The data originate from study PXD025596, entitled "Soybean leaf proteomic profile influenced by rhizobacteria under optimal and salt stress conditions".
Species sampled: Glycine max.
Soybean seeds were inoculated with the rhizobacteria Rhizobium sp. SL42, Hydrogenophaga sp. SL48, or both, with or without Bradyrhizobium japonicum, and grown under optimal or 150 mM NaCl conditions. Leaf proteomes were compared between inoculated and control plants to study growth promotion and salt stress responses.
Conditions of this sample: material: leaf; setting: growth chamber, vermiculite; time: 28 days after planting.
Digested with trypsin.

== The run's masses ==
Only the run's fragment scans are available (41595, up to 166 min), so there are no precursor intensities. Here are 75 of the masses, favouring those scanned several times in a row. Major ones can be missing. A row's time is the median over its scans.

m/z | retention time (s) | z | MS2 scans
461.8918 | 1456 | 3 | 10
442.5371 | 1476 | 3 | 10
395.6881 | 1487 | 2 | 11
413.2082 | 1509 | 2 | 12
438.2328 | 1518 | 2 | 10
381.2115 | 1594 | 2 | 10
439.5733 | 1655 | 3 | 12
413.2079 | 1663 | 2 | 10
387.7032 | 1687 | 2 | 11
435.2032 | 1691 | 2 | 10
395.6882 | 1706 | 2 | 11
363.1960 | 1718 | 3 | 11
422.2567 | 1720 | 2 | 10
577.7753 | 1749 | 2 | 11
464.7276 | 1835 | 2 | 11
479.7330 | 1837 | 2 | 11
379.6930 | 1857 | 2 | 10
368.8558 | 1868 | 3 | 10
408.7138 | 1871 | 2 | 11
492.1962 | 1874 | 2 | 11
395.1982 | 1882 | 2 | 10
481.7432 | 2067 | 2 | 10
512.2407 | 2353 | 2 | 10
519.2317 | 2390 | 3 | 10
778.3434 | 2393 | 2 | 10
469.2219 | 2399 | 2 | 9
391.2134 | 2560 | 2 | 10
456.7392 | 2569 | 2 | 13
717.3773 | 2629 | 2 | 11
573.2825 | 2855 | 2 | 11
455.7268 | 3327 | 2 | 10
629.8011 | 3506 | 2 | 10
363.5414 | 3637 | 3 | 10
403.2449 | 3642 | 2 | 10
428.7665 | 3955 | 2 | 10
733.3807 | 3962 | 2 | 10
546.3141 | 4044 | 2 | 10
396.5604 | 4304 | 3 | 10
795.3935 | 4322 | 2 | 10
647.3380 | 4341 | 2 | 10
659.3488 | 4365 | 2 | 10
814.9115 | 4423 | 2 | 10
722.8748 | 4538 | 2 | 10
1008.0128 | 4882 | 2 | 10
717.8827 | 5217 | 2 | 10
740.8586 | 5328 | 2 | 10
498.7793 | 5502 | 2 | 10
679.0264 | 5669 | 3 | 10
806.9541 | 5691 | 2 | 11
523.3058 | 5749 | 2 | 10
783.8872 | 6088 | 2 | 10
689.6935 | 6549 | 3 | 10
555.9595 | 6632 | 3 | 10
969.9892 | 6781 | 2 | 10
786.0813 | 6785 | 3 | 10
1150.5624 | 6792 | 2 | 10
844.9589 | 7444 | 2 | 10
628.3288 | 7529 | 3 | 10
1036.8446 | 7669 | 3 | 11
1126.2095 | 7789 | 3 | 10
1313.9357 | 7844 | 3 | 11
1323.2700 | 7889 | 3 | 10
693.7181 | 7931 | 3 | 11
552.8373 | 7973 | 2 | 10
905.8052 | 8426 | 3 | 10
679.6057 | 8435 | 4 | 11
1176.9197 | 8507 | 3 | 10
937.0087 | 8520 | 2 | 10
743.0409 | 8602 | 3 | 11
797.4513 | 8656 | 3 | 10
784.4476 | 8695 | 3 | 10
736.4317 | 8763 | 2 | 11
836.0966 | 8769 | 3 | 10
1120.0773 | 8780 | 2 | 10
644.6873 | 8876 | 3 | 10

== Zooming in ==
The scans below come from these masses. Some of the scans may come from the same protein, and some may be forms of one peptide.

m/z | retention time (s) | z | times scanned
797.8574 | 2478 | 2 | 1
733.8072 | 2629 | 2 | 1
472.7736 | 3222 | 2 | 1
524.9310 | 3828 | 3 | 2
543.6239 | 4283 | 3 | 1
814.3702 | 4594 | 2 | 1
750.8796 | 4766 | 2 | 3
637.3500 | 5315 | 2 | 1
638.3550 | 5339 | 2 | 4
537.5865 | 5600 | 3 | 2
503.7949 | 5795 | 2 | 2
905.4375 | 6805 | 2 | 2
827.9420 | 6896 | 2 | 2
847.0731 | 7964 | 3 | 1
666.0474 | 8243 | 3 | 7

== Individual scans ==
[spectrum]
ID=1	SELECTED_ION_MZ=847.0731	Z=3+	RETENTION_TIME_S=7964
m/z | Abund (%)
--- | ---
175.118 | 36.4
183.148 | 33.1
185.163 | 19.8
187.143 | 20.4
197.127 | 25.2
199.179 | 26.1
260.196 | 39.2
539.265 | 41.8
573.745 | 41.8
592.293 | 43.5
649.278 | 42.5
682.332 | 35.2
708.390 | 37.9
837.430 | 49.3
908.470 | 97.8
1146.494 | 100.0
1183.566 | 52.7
Peptide call: M(+15.99)IHNGIEYGDMQLIAEAYDVLK, probability 0.90
Ion assignments:
197.127  b2-CH4SO+
260.196  y2+
573.745  b10++
682.332  b6+
708.390  y6+
837.430  y7+
908.470  y8+
1146.494  b10+

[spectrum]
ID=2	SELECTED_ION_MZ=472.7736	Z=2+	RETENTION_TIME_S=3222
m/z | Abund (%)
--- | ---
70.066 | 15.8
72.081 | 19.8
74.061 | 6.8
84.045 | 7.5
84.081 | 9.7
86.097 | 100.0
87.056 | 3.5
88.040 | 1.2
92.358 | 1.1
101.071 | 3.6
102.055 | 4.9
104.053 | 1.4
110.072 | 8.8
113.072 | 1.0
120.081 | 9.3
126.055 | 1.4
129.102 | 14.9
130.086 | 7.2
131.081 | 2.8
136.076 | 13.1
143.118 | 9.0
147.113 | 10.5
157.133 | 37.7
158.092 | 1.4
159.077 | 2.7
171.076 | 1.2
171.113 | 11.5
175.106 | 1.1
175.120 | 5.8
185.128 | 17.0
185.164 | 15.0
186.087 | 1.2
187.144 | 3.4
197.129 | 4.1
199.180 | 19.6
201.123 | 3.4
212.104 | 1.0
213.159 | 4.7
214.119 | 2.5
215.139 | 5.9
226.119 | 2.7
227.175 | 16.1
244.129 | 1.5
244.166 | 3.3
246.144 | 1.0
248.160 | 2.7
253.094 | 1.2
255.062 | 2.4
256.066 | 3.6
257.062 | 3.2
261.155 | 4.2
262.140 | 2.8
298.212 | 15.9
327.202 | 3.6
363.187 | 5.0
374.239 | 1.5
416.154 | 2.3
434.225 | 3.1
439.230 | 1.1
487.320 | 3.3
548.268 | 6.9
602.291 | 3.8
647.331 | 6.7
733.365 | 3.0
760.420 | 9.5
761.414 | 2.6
Peptide call: AILVNATDK, probability 0.99
Ion assignments:
72.081  Imm-V
74.061  Imm-T
84.081  Imm-K-NH3
86.097  Imm-L/I
87.056  Imm-N
88.040  Imm-D
129.102  y1-H2O+
130.086  y1-NH3+
147.113  y1+
157.133  a2+
158.092  int(NA-CO)
185.128  b2+
185.164  int(LV-CO)
186.087  int(NA)
199.180  int(IL-CO)
213.159  int(LV)
214.119  int(VN)
227.175  int(IL)
244.129  y2-H2O+
262.140  y2+
298.212  b3+
327.202  int(LVN)
363.187  y3+
434.225  y4+
548.268  y5+
647.331  y6+
760.420  y7+

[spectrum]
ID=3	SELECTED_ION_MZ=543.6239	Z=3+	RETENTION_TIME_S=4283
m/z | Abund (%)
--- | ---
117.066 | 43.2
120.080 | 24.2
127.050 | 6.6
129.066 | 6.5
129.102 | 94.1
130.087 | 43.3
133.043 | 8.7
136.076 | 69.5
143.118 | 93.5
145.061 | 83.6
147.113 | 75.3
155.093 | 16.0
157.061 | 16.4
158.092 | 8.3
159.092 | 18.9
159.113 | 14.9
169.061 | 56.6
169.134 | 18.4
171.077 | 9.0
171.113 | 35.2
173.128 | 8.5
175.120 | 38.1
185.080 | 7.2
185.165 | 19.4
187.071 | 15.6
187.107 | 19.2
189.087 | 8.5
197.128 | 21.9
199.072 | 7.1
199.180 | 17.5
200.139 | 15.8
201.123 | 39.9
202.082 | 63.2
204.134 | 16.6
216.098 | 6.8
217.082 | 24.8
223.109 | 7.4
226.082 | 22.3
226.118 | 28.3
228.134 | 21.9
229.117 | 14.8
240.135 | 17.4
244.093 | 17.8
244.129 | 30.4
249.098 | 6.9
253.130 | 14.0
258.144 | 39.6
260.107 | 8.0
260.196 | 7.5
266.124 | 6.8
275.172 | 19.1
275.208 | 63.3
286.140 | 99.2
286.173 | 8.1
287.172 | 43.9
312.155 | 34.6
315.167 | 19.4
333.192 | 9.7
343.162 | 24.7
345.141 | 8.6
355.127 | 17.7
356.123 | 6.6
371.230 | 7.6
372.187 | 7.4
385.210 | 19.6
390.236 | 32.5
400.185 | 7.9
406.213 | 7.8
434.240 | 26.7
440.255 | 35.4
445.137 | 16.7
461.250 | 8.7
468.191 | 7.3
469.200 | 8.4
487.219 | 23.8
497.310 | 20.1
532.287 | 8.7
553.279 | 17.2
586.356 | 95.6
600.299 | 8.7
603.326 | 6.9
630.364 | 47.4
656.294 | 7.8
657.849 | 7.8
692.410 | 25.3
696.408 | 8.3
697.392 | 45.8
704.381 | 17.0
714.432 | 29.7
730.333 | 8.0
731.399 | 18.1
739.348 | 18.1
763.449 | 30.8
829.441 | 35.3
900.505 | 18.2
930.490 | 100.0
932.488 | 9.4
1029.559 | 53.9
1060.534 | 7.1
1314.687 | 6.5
Peptide call: SGGIGDIVTDQPVDKK, probability 0.99
Ion assignments:
117.066  a2+
127.050  b2-H2O+
129.102  y1-H2O+
130.087  y1-NH3+
145.061  b2+
147.113  y1+
187.107  y3-NH3++
202.082  b3+
228.134  int(GGI)
275.208  y2+
286.140  int(IGD)
287.172  a4+
312.155  int(PVD)
315.167  b4+
343.162  int(GIGD)
345.141  int(TDQ)
372.187  b5+
385.210  int(GDIV)
390.236  y3+
469.200  b6-H2O+
487.219  b6+
586.356  y5+
600.299  b7+
657.849  y12++
696.408  y6-H2O+
697.392  y6-NH3+
829.441  y7+
930.490  y8+
1029.559  y9+
1314.687  y12+

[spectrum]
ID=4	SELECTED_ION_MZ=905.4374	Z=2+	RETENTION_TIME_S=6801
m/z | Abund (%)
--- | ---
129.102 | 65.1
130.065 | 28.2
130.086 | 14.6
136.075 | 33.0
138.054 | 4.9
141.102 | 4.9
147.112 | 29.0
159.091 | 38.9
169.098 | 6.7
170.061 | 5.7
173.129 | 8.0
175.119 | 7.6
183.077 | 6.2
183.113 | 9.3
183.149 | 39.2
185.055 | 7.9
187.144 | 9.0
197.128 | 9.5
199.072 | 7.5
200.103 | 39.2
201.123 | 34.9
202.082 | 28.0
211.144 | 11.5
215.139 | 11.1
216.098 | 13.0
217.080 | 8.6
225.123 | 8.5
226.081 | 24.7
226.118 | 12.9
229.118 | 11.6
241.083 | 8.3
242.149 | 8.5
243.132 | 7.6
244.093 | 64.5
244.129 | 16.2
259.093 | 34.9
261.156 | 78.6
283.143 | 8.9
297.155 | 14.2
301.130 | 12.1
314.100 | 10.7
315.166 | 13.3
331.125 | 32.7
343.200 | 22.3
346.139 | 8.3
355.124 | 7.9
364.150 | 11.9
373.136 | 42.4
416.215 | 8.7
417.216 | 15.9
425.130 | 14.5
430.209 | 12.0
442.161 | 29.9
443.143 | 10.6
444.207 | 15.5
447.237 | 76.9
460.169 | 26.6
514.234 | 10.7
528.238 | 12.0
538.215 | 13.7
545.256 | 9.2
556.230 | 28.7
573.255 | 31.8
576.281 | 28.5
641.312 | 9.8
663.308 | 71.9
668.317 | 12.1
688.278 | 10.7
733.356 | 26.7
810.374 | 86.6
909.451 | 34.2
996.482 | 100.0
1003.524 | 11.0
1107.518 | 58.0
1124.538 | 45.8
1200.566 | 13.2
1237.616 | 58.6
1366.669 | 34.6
Peptide call: LSNEELQSVFSEWNK, probability 0.99
Ion assignments:
129.102  y1-H2O+
130.086  y1-NH3+
147.112  y1+
159.091  Imm-W
173.129  a2+
183.113  b2-H2O+
199.072  int(SE-H2O)
201.123  b2+
202.082  int(SN)
215.139  int(EL-CO)
216.098  int(QS)
217.080  int(SE)
225.123  int(EL-H2O)
226.081  int(NE-H2O)
241.083  int(EE-H2O)
242.149  int(LQ)
243.132  int(EL)
244.093  int(NE)
244.129  y2-NH3+
259.093  int(EE)
261.156  y2+
297.155  b3-H2O+
301.130  int(WN)
315.166  b3+
331.125  int(SNE)
346.139  int(FSE-H2O)
355.124  int(NEE-H2O)
364.150  int(FSE)
373.136  int(NEE)
416.215  a4+
430.209  y3-NH3+
444.207  b4+
447.237  y3+
460.169  int(SNEE)
545.256  a5+
556.230  b5-NH3+
573.255  b5+
576.281  y4+
663.308  y5+
668.317  b6-H2O+
810.374  y6+
909.451  y7+
996.482  y8+
1107.518  y9-NH3+
1124.538  y9+
1237.616  y10+
1366.669  y11+

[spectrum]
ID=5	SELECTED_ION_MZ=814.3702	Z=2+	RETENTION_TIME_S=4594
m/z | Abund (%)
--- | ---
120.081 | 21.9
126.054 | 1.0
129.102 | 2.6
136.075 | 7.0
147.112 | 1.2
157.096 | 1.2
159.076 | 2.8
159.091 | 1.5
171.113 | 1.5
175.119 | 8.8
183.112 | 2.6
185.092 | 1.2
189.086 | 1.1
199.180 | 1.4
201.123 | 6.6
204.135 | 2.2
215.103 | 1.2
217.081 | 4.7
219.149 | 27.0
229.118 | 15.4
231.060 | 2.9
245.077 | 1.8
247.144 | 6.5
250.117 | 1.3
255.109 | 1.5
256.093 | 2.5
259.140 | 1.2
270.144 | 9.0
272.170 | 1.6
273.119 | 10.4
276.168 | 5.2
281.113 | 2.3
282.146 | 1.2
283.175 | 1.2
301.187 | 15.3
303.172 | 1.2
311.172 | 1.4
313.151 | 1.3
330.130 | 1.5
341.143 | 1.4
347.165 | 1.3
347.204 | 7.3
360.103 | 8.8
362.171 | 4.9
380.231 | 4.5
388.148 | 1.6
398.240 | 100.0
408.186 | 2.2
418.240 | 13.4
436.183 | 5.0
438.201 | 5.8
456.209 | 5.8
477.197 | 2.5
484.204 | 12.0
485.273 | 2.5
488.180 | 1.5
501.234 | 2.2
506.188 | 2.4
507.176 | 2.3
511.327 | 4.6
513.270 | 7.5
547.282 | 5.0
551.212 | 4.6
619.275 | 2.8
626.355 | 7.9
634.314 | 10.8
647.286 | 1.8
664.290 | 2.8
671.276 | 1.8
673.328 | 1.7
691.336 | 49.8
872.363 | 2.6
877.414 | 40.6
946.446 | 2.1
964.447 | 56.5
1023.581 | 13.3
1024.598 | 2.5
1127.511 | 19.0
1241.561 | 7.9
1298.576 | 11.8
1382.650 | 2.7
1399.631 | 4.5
Peptide call: LDTGNYSWGSEAATR, probability 0.99
Ion assignments:
136.075  Imm-Y
159.076  int(TG)
159.091  Imm-W
175.119  y1+
189.086  int(DT-CO)
201.123  a2+
217.081  int(DT)
229.118  b2+
255.109  int(TGN-H2O)
259.140  y2-NH3+
273.119  int(TGN)
276.168  y2+
347.204  y3+
388.148  int(DTGN)
418.240  y4+
436.183  int(TGNY)
484.204  b5-NH3+
501.234  b5+
547.282  y5+
634.314  y6+
664.290  b6+
673.328  y7-H2O+
691.336  y7+
877.414  y8+
946.446  y9-H2O+
964.447  y9+
1127.511  y10+
1241.561  y11+
1298.576  y12+
1399.631  y13+
Likely also present: FVDDEPTTGGVIPPGK/2 at m/z 814.91, with y1+ 147.112, y2+ 204.135, b2+ 247.144, y3+ 301.187, b3+ 362.171, y4+ 398.240, b4+ 477.197, y5+ 511.327, y11+ 1023.581

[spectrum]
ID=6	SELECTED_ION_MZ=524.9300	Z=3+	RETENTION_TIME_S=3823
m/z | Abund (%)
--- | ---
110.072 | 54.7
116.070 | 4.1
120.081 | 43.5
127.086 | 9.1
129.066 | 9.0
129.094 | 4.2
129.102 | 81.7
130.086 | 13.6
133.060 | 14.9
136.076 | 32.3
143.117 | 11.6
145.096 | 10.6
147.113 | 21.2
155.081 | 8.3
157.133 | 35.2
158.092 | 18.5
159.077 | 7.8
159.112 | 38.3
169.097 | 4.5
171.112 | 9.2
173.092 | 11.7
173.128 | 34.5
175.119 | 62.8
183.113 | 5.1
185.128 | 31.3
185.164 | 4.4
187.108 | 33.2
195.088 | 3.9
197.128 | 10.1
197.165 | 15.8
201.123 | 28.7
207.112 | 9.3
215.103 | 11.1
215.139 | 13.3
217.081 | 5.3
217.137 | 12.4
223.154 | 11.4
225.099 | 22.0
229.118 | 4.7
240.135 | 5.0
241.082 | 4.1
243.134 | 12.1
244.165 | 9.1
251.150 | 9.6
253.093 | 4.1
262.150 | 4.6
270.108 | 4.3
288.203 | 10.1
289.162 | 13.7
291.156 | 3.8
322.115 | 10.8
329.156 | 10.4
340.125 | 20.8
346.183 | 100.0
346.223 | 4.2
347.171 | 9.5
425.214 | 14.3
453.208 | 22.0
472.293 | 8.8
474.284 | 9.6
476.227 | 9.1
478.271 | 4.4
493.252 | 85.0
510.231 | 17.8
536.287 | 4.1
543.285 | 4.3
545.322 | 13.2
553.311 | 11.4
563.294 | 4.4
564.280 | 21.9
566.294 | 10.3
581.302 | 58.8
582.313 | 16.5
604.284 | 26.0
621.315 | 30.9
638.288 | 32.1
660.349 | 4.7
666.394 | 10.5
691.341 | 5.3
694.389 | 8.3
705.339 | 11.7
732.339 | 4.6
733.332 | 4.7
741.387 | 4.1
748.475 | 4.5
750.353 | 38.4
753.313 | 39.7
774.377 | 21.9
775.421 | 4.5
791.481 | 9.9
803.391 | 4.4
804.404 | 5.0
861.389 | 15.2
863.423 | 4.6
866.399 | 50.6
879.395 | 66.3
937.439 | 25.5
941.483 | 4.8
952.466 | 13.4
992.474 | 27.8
Peptide call: KLDSHIEEQFGGGR, probability 0.99
Ion assignments:
110.072  Imm-H
120.081  Imm-F
158.092  y1-NH3+
175.119  y1+
201.123  int(LD-CO)
215.139  int(IE-CO)
223.154  int(HI-CO)
225.099  int(SH)
229.118  int(LD)
243.134  int(IE)
251.150  int(HI)
289.162  y3+
291.156  b5++
322.115  int(DSH-H2O)
329.156  y4-NH3+
340.125  int(DSH)
346.183  y4+
453.208  int(LDSH)
476.227  y5-NH3+
493.252  y5+
553.311  a5+
563.294  b5-H2O+
564.280  b5-NH3+
581.302  b5+
604.284  y6-NH3+
621.315  y6+
666.394  a6+
694.389  b6+
732.339  y7-H2O+
733.332  y7-NH3+
750.353  y7+
861.389  y8-H2O+
879.395  y8+
952.466  b8+
992.474  y9+

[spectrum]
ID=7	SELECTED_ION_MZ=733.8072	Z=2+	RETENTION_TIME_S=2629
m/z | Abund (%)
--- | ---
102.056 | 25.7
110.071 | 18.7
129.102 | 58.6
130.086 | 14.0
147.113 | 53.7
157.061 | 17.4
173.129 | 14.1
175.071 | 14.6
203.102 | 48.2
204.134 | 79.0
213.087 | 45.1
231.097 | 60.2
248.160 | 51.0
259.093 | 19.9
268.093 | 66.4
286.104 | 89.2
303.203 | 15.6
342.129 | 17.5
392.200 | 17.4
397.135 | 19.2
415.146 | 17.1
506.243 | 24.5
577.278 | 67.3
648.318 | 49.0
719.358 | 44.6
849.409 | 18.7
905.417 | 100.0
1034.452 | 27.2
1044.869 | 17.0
Peptide call: DSTEEGEAAAEETK, probability 0.99
Ion assignments:
102.056  Imm-E
129.102  y1-H2O+
130.086  y1-NH3+
147.113  y1+
175.071  a2+
203.102  int(TE-CO)
213.087  int(TE-H2O)
231.097  int(TE)
248.160  y2+
259.093  int(EE)
286.104  b3-H2O+
415.146  b4-H2O+
506.243  y4+
577.278  y5+
648.318  y6+
719.358  y7+
905.417  y9+
1034.452  y10+

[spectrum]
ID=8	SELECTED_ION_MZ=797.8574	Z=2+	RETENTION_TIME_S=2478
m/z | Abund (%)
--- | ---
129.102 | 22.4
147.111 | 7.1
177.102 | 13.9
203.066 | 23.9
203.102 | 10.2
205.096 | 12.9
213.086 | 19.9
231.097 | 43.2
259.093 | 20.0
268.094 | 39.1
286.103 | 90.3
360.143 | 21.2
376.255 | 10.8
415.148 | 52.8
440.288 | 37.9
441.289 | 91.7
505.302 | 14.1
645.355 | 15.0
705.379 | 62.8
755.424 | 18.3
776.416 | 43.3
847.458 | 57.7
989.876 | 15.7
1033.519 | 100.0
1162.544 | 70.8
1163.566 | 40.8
Against scan 7, the neutral mass is about 128.10 Da heavier. Recurring here: that scan's y1+. Shifted by that mass: that scan's y2+ to 376.255 (y3+ here), y5+ to 705.379 (y6+ here), y6+ to 776.416 (y7+ here), y7+ to 847.458 (y8+ here), y9+ to 1033.519 (y10+ here).
Peptide call: DSTEEGEAAAEETKK, probability 0.99
Ion assignments:
129.102  y1-H2O+
147.111  y1+
203.066  b2+
203.102  int(TE-CO)
213.086  int(TE-H2O)
231.097  int(TE)
259.093  int(EE)
286.103  b3-H2O+
360.143  int(TEE)
376.255  y3+
415.148  b4-H2O+
505.302  y4+
705.379  y6+
776.416  y7+
847.458  y8+
1033.519  y10+
1162.544  y11+

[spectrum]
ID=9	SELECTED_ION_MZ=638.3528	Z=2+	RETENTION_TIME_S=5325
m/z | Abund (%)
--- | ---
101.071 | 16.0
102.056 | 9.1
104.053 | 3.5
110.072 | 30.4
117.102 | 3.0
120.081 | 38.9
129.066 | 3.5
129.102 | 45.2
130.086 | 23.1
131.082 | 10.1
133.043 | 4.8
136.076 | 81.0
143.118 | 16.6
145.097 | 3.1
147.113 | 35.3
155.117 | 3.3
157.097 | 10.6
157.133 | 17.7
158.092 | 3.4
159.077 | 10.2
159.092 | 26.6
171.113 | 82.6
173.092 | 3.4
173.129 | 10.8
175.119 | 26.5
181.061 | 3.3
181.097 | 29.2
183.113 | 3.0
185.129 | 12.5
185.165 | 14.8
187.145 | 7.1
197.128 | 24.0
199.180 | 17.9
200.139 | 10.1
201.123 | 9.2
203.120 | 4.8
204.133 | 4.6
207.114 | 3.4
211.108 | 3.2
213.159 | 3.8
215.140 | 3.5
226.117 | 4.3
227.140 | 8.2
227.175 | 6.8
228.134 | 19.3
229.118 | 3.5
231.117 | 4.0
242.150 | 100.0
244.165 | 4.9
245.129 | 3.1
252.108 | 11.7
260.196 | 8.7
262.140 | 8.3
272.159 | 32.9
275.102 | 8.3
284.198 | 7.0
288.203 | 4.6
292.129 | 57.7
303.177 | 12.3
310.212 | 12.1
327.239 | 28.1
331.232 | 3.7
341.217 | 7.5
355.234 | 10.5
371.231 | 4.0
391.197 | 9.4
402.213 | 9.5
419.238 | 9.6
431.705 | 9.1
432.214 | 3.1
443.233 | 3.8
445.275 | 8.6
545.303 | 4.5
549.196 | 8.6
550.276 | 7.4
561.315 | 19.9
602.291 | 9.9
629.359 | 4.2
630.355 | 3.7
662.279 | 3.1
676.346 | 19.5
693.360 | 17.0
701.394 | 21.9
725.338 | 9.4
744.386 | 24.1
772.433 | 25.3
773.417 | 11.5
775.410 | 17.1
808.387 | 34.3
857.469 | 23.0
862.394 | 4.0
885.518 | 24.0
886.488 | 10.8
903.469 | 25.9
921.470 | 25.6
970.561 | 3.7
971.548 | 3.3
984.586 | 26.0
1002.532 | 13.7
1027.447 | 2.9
Peptide call: SAIVQVDAAPFR via the M+2 peak, probability 0.98
Ion assignments:
101.071  Imm-Q
120.081  Imm-F
131.082  a2+
158.092  y1-NH3+
159.077  b2+
175.119  y1+
244.165  a3+
272.159  b3+
371.231  b4+
402.213  y3-NH3+
419.238  y3+
443.233  y8-H2O++
561.315  y5+
676.346  y6+
775.410  y7+
903.469  y8+
1002.532  y9+

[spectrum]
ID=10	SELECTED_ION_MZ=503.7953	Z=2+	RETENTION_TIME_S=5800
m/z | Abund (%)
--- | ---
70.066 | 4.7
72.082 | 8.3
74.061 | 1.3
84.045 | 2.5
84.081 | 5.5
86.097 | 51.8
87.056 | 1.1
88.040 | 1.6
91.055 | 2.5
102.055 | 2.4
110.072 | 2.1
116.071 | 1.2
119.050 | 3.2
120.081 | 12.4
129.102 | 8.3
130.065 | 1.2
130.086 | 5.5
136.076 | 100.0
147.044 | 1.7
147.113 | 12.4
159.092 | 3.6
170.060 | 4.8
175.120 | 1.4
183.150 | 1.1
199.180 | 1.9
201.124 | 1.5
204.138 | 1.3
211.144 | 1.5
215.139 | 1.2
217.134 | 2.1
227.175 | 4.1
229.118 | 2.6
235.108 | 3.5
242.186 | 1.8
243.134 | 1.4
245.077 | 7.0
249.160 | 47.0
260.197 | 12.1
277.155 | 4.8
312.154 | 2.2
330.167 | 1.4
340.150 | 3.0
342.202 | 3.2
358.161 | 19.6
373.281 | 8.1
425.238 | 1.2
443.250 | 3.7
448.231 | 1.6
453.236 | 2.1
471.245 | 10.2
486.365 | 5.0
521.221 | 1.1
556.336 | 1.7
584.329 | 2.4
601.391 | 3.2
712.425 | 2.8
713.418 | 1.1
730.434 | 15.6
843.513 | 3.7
Peptide call: YIEDILLK, probability 0.99
Ion assignments:
84.045  Imm-E-H2O
84.081  Imm-K-NH3
86.097  Imm-L/I
88.040  Imm-D
102.055  Imm-E
129.102  y1-H2O+
130.086  y1-NH3+
136.076  Imm-Y
147.113  y1+
199.180  int(IL-CO)
201.124  int(DI-CO)
215.139  int(IE-CO)
227.175  int(IL)
229.118  int(DI)
242.186  y2-H2O+
243.134  int(IE)
245.077  int(ED)
249.160  a2+
260.197  y2+
277.155  b2+
340.150  int(IED-H2O)
342.202  int(DIL)
358.161  int(IED)
373.281  y3+
471.245  int(IEDI)
486.365  y4+
521.221  b4+
601.391  y5+
712.425  y6-H2O+
730.434  y6+
843.513  y7+

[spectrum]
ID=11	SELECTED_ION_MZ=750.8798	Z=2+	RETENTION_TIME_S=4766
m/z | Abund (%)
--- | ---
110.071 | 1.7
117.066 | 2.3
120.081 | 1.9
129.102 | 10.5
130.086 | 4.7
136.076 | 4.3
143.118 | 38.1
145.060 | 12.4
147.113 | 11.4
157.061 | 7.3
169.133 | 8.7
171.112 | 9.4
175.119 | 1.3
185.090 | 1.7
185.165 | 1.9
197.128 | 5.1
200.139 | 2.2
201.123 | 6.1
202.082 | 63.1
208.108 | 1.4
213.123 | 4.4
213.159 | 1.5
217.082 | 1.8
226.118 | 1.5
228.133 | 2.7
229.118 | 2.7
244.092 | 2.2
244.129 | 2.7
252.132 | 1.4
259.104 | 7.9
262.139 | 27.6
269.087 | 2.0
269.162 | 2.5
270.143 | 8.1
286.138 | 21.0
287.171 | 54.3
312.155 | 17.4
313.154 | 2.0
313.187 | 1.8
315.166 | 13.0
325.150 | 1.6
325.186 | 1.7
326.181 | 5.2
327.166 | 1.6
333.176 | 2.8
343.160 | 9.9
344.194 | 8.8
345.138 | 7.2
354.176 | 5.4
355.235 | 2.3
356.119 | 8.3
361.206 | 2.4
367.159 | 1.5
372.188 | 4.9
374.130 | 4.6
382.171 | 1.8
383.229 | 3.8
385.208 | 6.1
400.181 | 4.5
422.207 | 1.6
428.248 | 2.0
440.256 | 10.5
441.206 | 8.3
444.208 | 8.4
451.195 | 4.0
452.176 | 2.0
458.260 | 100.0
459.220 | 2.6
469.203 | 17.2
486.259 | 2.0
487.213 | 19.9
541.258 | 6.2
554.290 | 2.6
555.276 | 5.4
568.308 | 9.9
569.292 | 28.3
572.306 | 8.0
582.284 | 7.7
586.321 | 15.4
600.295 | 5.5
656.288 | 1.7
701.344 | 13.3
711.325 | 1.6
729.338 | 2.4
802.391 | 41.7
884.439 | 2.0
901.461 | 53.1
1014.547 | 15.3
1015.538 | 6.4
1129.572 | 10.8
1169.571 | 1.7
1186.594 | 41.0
Relative to scan 3, this peptide measures about 128.10 Da lighter. Shared peaks include that scan's b2+, b3+, b4+, b5+, b6+, b7+ and y1+. Moved by the same mass: that scan's y3+ to 262.139 (y2+ here), y5+ to 458.260 (y4+ here), y7+ to 701.344 (y6+ here), y8+ to 802.391 (y7+ here), y9+ to 901.461 (y8+ here).
Peptide call: SGGIGDIVTDQPVDK, probability 0.99
Ion assignments:
117.066  a2+
129.102  y1-H2O+
130.086  y1-NH3+
143.118  int(GI-CO)
145.060  b2+
147.113  y1+
169.133  int(PV-CO)
171.112  int(GI)
185.165  int(IV-CO)
197.128  int(PV)
201.123  int(VT)
202.082  b3+
213.159  int(IV)
217.082  int(TD)
226.118  int(QP)
228.133  int(GGI)
229.118  int(DI)
244.092  int(DQ)
244.129  y2-H2O+
262.139  y2+
286.138  int(IGD)
287.171  a4+
312.155  int(PVD)
315.166  b4+
325.186  int(QPV)
343.160  int(GIGD)
344.194  a5+
345.138  int(TDQ)
354.176  b5-H2O+
361.206  y3+
372.188  b5+
385.208  int(GDIV)
444.208  int(VTDQ)
458.260  y4+
459.220  a6+
469.203  b6-H2O+
487.213  b6+
568.308  y5-H2O+
569.292  y5-NH3+
572.306  a7+
582.284  b7-H2O+
586.321  y5+
600.295  b7+
701.344  y6+
802.391  y7+
884.439  y8-NH3+
901.461  y8+
1014.547  y9+
1129.572  y10+
1169.571  y11-NH3+
1186.594  y11+

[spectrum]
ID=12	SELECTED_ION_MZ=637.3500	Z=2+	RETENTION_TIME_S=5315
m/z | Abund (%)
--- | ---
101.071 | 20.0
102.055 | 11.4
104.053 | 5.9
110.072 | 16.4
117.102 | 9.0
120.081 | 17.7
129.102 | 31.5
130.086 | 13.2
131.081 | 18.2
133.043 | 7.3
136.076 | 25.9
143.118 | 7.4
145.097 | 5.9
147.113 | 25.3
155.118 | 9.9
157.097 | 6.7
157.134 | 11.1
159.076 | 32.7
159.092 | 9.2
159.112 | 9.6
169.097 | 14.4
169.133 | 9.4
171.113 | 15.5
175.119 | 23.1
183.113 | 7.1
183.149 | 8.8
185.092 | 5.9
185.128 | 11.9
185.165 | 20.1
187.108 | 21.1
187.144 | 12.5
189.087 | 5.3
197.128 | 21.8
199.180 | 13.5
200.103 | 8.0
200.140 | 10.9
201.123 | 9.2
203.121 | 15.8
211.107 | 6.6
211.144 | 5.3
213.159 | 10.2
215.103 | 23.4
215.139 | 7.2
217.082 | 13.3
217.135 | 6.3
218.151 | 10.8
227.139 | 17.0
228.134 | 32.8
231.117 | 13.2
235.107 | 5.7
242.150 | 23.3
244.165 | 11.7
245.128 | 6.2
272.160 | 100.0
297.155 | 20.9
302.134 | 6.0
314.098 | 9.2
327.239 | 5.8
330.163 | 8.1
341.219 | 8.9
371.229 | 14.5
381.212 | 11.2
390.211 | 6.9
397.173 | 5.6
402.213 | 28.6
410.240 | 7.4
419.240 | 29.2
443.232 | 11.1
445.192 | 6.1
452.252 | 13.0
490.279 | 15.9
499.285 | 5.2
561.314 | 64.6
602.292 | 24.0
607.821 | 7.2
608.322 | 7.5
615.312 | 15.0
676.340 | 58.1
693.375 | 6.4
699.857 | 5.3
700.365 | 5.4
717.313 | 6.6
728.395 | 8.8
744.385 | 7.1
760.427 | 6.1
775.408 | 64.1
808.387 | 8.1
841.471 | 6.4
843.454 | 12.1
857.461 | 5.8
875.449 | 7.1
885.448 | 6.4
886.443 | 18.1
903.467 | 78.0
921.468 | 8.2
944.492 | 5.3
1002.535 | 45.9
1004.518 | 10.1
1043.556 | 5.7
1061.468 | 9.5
Peptide call: SAIVQVDAAPFR, probability 0.99
Ion assignments:
101.071  Imm-Q
120.081  Imm-F
131.081  a2+
157.134  int(AI-CO)
159.076  b2+
169.097  int(AP)
175.119  y1+
185.128  int(AI)
185.165  int(IV-CO)
187.108  int(VD-CO)
200.140  int(VQ-CO)
213.159  int(IV)
215.103  int(VD)
217.135  int(PF-CO)
228.134  int(VQ)
244.165  a3+
245.128  int(PF)
272.160  b3+
330.163  y6-NH3++
341.219  int(IVQ)
371.229  b4+
402.213  y3-NH3+
419.240  y3+
443.232  y8-H2O++
490.279  y4+
499.285  b5+
561.314  y5+
676.340  y6+
775.408  y7+
885.448  y8-H2O+
886.443  y8-NH3+
903.467  y8+
1002.535  y9+

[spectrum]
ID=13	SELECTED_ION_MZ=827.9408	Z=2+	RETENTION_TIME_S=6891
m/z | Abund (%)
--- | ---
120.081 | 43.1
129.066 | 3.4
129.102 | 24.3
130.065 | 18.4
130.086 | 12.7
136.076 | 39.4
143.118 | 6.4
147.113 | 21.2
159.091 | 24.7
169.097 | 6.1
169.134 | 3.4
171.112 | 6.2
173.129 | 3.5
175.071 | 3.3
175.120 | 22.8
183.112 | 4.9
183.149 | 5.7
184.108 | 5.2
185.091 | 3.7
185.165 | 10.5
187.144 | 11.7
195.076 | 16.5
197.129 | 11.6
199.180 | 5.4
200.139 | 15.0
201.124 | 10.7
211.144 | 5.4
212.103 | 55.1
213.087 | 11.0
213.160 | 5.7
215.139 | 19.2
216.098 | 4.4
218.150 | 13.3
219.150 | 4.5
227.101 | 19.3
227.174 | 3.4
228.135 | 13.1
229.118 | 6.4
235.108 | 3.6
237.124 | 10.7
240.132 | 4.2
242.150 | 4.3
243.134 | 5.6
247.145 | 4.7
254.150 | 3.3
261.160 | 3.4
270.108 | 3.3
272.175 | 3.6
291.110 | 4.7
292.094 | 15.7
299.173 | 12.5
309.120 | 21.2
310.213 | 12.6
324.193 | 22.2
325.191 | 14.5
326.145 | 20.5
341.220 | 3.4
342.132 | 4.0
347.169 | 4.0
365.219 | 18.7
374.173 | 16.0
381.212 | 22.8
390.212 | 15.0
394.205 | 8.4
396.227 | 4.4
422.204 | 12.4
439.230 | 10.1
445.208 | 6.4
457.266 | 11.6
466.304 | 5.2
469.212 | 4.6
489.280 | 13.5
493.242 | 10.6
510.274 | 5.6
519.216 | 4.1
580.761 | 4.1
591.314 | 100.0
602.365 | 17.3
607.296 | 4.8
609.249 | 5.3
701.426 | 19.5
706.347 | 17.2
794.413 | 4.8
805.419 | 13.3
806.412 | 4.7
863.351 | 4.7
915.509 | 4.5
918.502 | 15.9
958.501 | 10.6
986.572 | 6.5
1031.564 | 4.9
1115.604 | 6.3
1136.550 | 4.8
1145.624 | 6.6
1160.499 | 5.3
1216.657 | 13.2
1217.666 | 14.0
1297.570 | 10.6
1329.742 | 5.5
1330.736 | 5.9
Peptide call: NPNLANLLVDPEFAK, probability 0.99
Ion assignments:
120.081  Imm-F
129.102  y1-H2O+
130.086  y1-NH3+
147.113  y1+
184.108  a2+
195.076  b2-NH3+
200.139  y2-H2O+
201.124  y2-NH3+
212.103  b2+
218.150  y2+
299.173  int(NLA)
309.120  b3-NH3+
326.145  b3+
341.220  int(NLL)
342.132  int(DPE)
365.219  y3+
374.173  int(PEF)
394.205  y7-H2O++
396.227  int(PNLA)
422.204  b4-NH3+
439.230  b4+
445.208  int(PEFA)
493.242  b5-NH3+
510.274  b5+
591.314  y5+
706.347  y6+
805.419  y7+
918.502  y8+
1145.624  y10+
1216.657  y11+
1217.666  y11+ isotope
1329.742  y12+
1330.736  y12+ isotope

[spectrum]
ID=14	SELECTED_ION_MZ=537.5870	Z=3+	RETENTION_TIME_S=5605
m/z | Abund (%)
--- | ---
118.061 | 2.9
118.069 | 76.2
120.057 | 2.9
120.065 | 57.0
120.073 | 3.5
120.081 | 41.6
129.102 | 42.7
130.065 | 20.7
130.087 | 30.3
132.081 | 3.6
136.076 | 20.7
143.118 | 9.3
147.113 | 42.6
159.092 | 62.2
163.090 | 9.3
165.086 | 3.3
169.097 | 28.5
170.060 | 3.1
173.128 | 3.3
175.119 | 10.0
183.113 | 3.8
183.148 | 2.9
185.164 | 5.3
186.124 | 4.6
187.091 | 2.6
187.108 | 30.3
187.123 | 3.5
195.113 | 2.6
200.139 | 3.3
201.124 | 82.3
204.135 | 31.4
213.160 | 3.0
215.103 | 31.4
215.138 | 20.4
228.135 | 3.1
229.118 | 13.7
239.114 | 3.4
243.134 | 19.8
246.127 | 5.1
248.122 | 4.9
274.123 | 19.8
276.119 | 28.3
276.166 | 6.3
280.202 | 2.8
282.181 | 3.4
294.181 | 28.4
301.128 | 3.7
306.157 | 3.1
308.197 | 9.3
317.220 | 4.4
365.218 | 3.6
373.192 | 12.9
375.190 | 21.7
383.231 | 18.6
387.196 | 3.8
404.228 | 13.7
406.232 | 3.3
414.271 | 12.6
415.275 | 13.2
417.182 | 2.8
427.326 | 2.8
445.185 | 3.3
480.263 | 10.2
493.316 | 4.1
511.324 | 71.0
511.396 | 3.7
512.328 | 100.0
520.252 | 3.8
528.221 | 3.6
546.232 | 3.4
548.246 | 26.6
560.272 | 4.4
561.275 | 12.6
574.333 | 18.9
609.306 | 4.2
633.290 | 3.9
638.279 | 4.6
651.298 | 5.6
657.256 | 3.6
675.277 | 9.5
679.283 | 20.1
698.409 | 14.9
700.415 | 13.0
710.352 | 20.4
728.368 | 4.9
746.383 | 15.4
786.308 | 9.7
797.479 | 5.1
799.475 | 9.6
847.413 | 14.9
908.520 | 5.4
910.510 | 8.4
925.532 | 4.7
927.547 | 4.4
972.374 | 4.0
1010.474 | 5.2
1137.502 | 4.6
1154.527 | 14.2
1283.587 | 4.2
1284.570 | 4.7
Peptide call: VDIEGSYHTEWFK, probability 0.99
Ion assignments:
120.081  Imm-F
129.102  y1-H2O+
130.087  y1-NH3+
136.076  Imm-Y
147.113  y1+
159.092  Imm-W
187.108  a2+
215.103  b2+
294.181  y2+
445.185  int(GSYH)
480.263  y3+
609.306  y4+
633.290  y10-H2O++
710.352  y5+
847.413  y6+
1010.474  y7+
1137.502  y9-NH3+
1154.527  y9+
1283.587  y10+
Likely also present: DRFEMWGDGLQTR/3 at m/z 537.59, with y1+ 175.119, y2+ 276.166, y3+ 404.228, b4+ 548.246, y5+ 574.333, y7+ 746.383

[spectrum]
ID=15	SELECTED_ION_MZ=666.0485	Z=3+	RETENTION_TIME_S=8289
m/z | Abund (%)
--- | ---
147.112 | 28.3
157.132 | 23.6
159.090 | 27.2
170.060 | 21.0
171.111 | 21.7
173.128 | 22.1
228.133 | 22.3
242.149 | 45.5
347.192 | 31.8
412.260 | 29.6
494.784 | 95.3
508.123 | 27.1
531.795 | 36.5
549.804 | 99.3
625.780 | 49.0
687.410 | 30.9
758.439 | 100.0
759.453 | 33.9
Peptide call: IGLAGLAVMGQNLALNIAEK, probability 0.90
Ion assignments:
147.112  y1+
171.111  b2+
242.149  int(GLA)
347.192  y3+
412.260  b5+
687.410  y6+
758.439  y7+

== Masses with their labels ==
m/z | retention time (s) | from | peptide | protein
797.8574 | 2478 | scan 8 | DSTEEGEAAAEETKK | 40S ribosomal protein S8 (I1N1Y6)
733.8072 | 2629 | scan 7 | DSTEEGEAAAEETK | 40S ribosomal protein S8 (I1N1Y6)
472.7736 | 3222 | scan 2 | AILVNATDK | TOG domain-containing protein (I1KSC8)
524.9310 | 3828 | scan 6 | KLDSHIEEQFGGGR | 40S ribosomal protein S8 (I1N1Y6)
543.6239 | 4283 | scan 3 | SGGIGDIVTDQPVDKK | 6-phosphogluconate dehydrogenase, decarboxylating (I1KWM7)
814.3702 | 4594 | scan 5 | LDTGNYSWGSEAATR | a variant or close relative of 40S ribosomal protein S8 (I1N1Y6)
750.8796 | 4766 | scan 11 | SGGIGDIVTDQPVDK | 6-phosphogluconate dehydrogenase, decarboxylating (I1KWM7)
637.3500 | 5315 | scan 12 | SAIVQVDAAPFR | a variant or close relative of 40S ribosomal protein S8 (I1N1Y6)
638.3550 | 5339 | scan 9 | SAIVQVDAAPFR via the M+2 peak | a variant or close relative of 40S ribosomal protein S8 (I1N1Y6)
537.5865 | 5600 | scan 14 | VDIEGSYHTEWFK | 6-phosphogluconate dehydrogenase, decarboxylating (I1KWM7)
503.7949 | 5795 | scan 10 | YIEDILLK | 6-phosphogluconate dehydrogenase, decarboxylating (I1KWM7)
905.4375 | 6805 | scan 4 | LSNEELQSVFSEWNK | 6-phosphogluconate dehydrogenase, decarboxylating (I1KWM7)
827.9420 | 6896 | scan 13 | NPNLANLLVDPEFAK | 6-phosphogluconate dehydrogenase, decarboxylating (I1KWM7)
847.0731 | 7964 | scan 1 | M(+15.99)IHNGIEYGDMQLIAEAYDVLK | 6-phosphogluconate dehydrogenase, decarboxylating (I1KWM7)
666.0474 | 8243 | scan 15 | IGLAGLAVMGQNLALNIAEK | 6-phosphogluconate dehydrogenase, decarboxylating (I1KWM7)

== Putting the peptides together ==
- Scans 1, 3, 4, 10, 11, 13, 14 and 15: 8 peptides of 6-phosphogluconate dehydrogenase, decarboxylating (LOC100796103, I1KWM7). These scans cover residues 8-27, 156-163, 189-210, 215-229, 311-326, 392-406 and 467-479 of its 486 residues.
- Scans 5, 6, 7, 8, 9 and 12: 5 peptides of 40S ribosomal protein S8 (LOC100500112, I1N1Y6) or of its close relatives.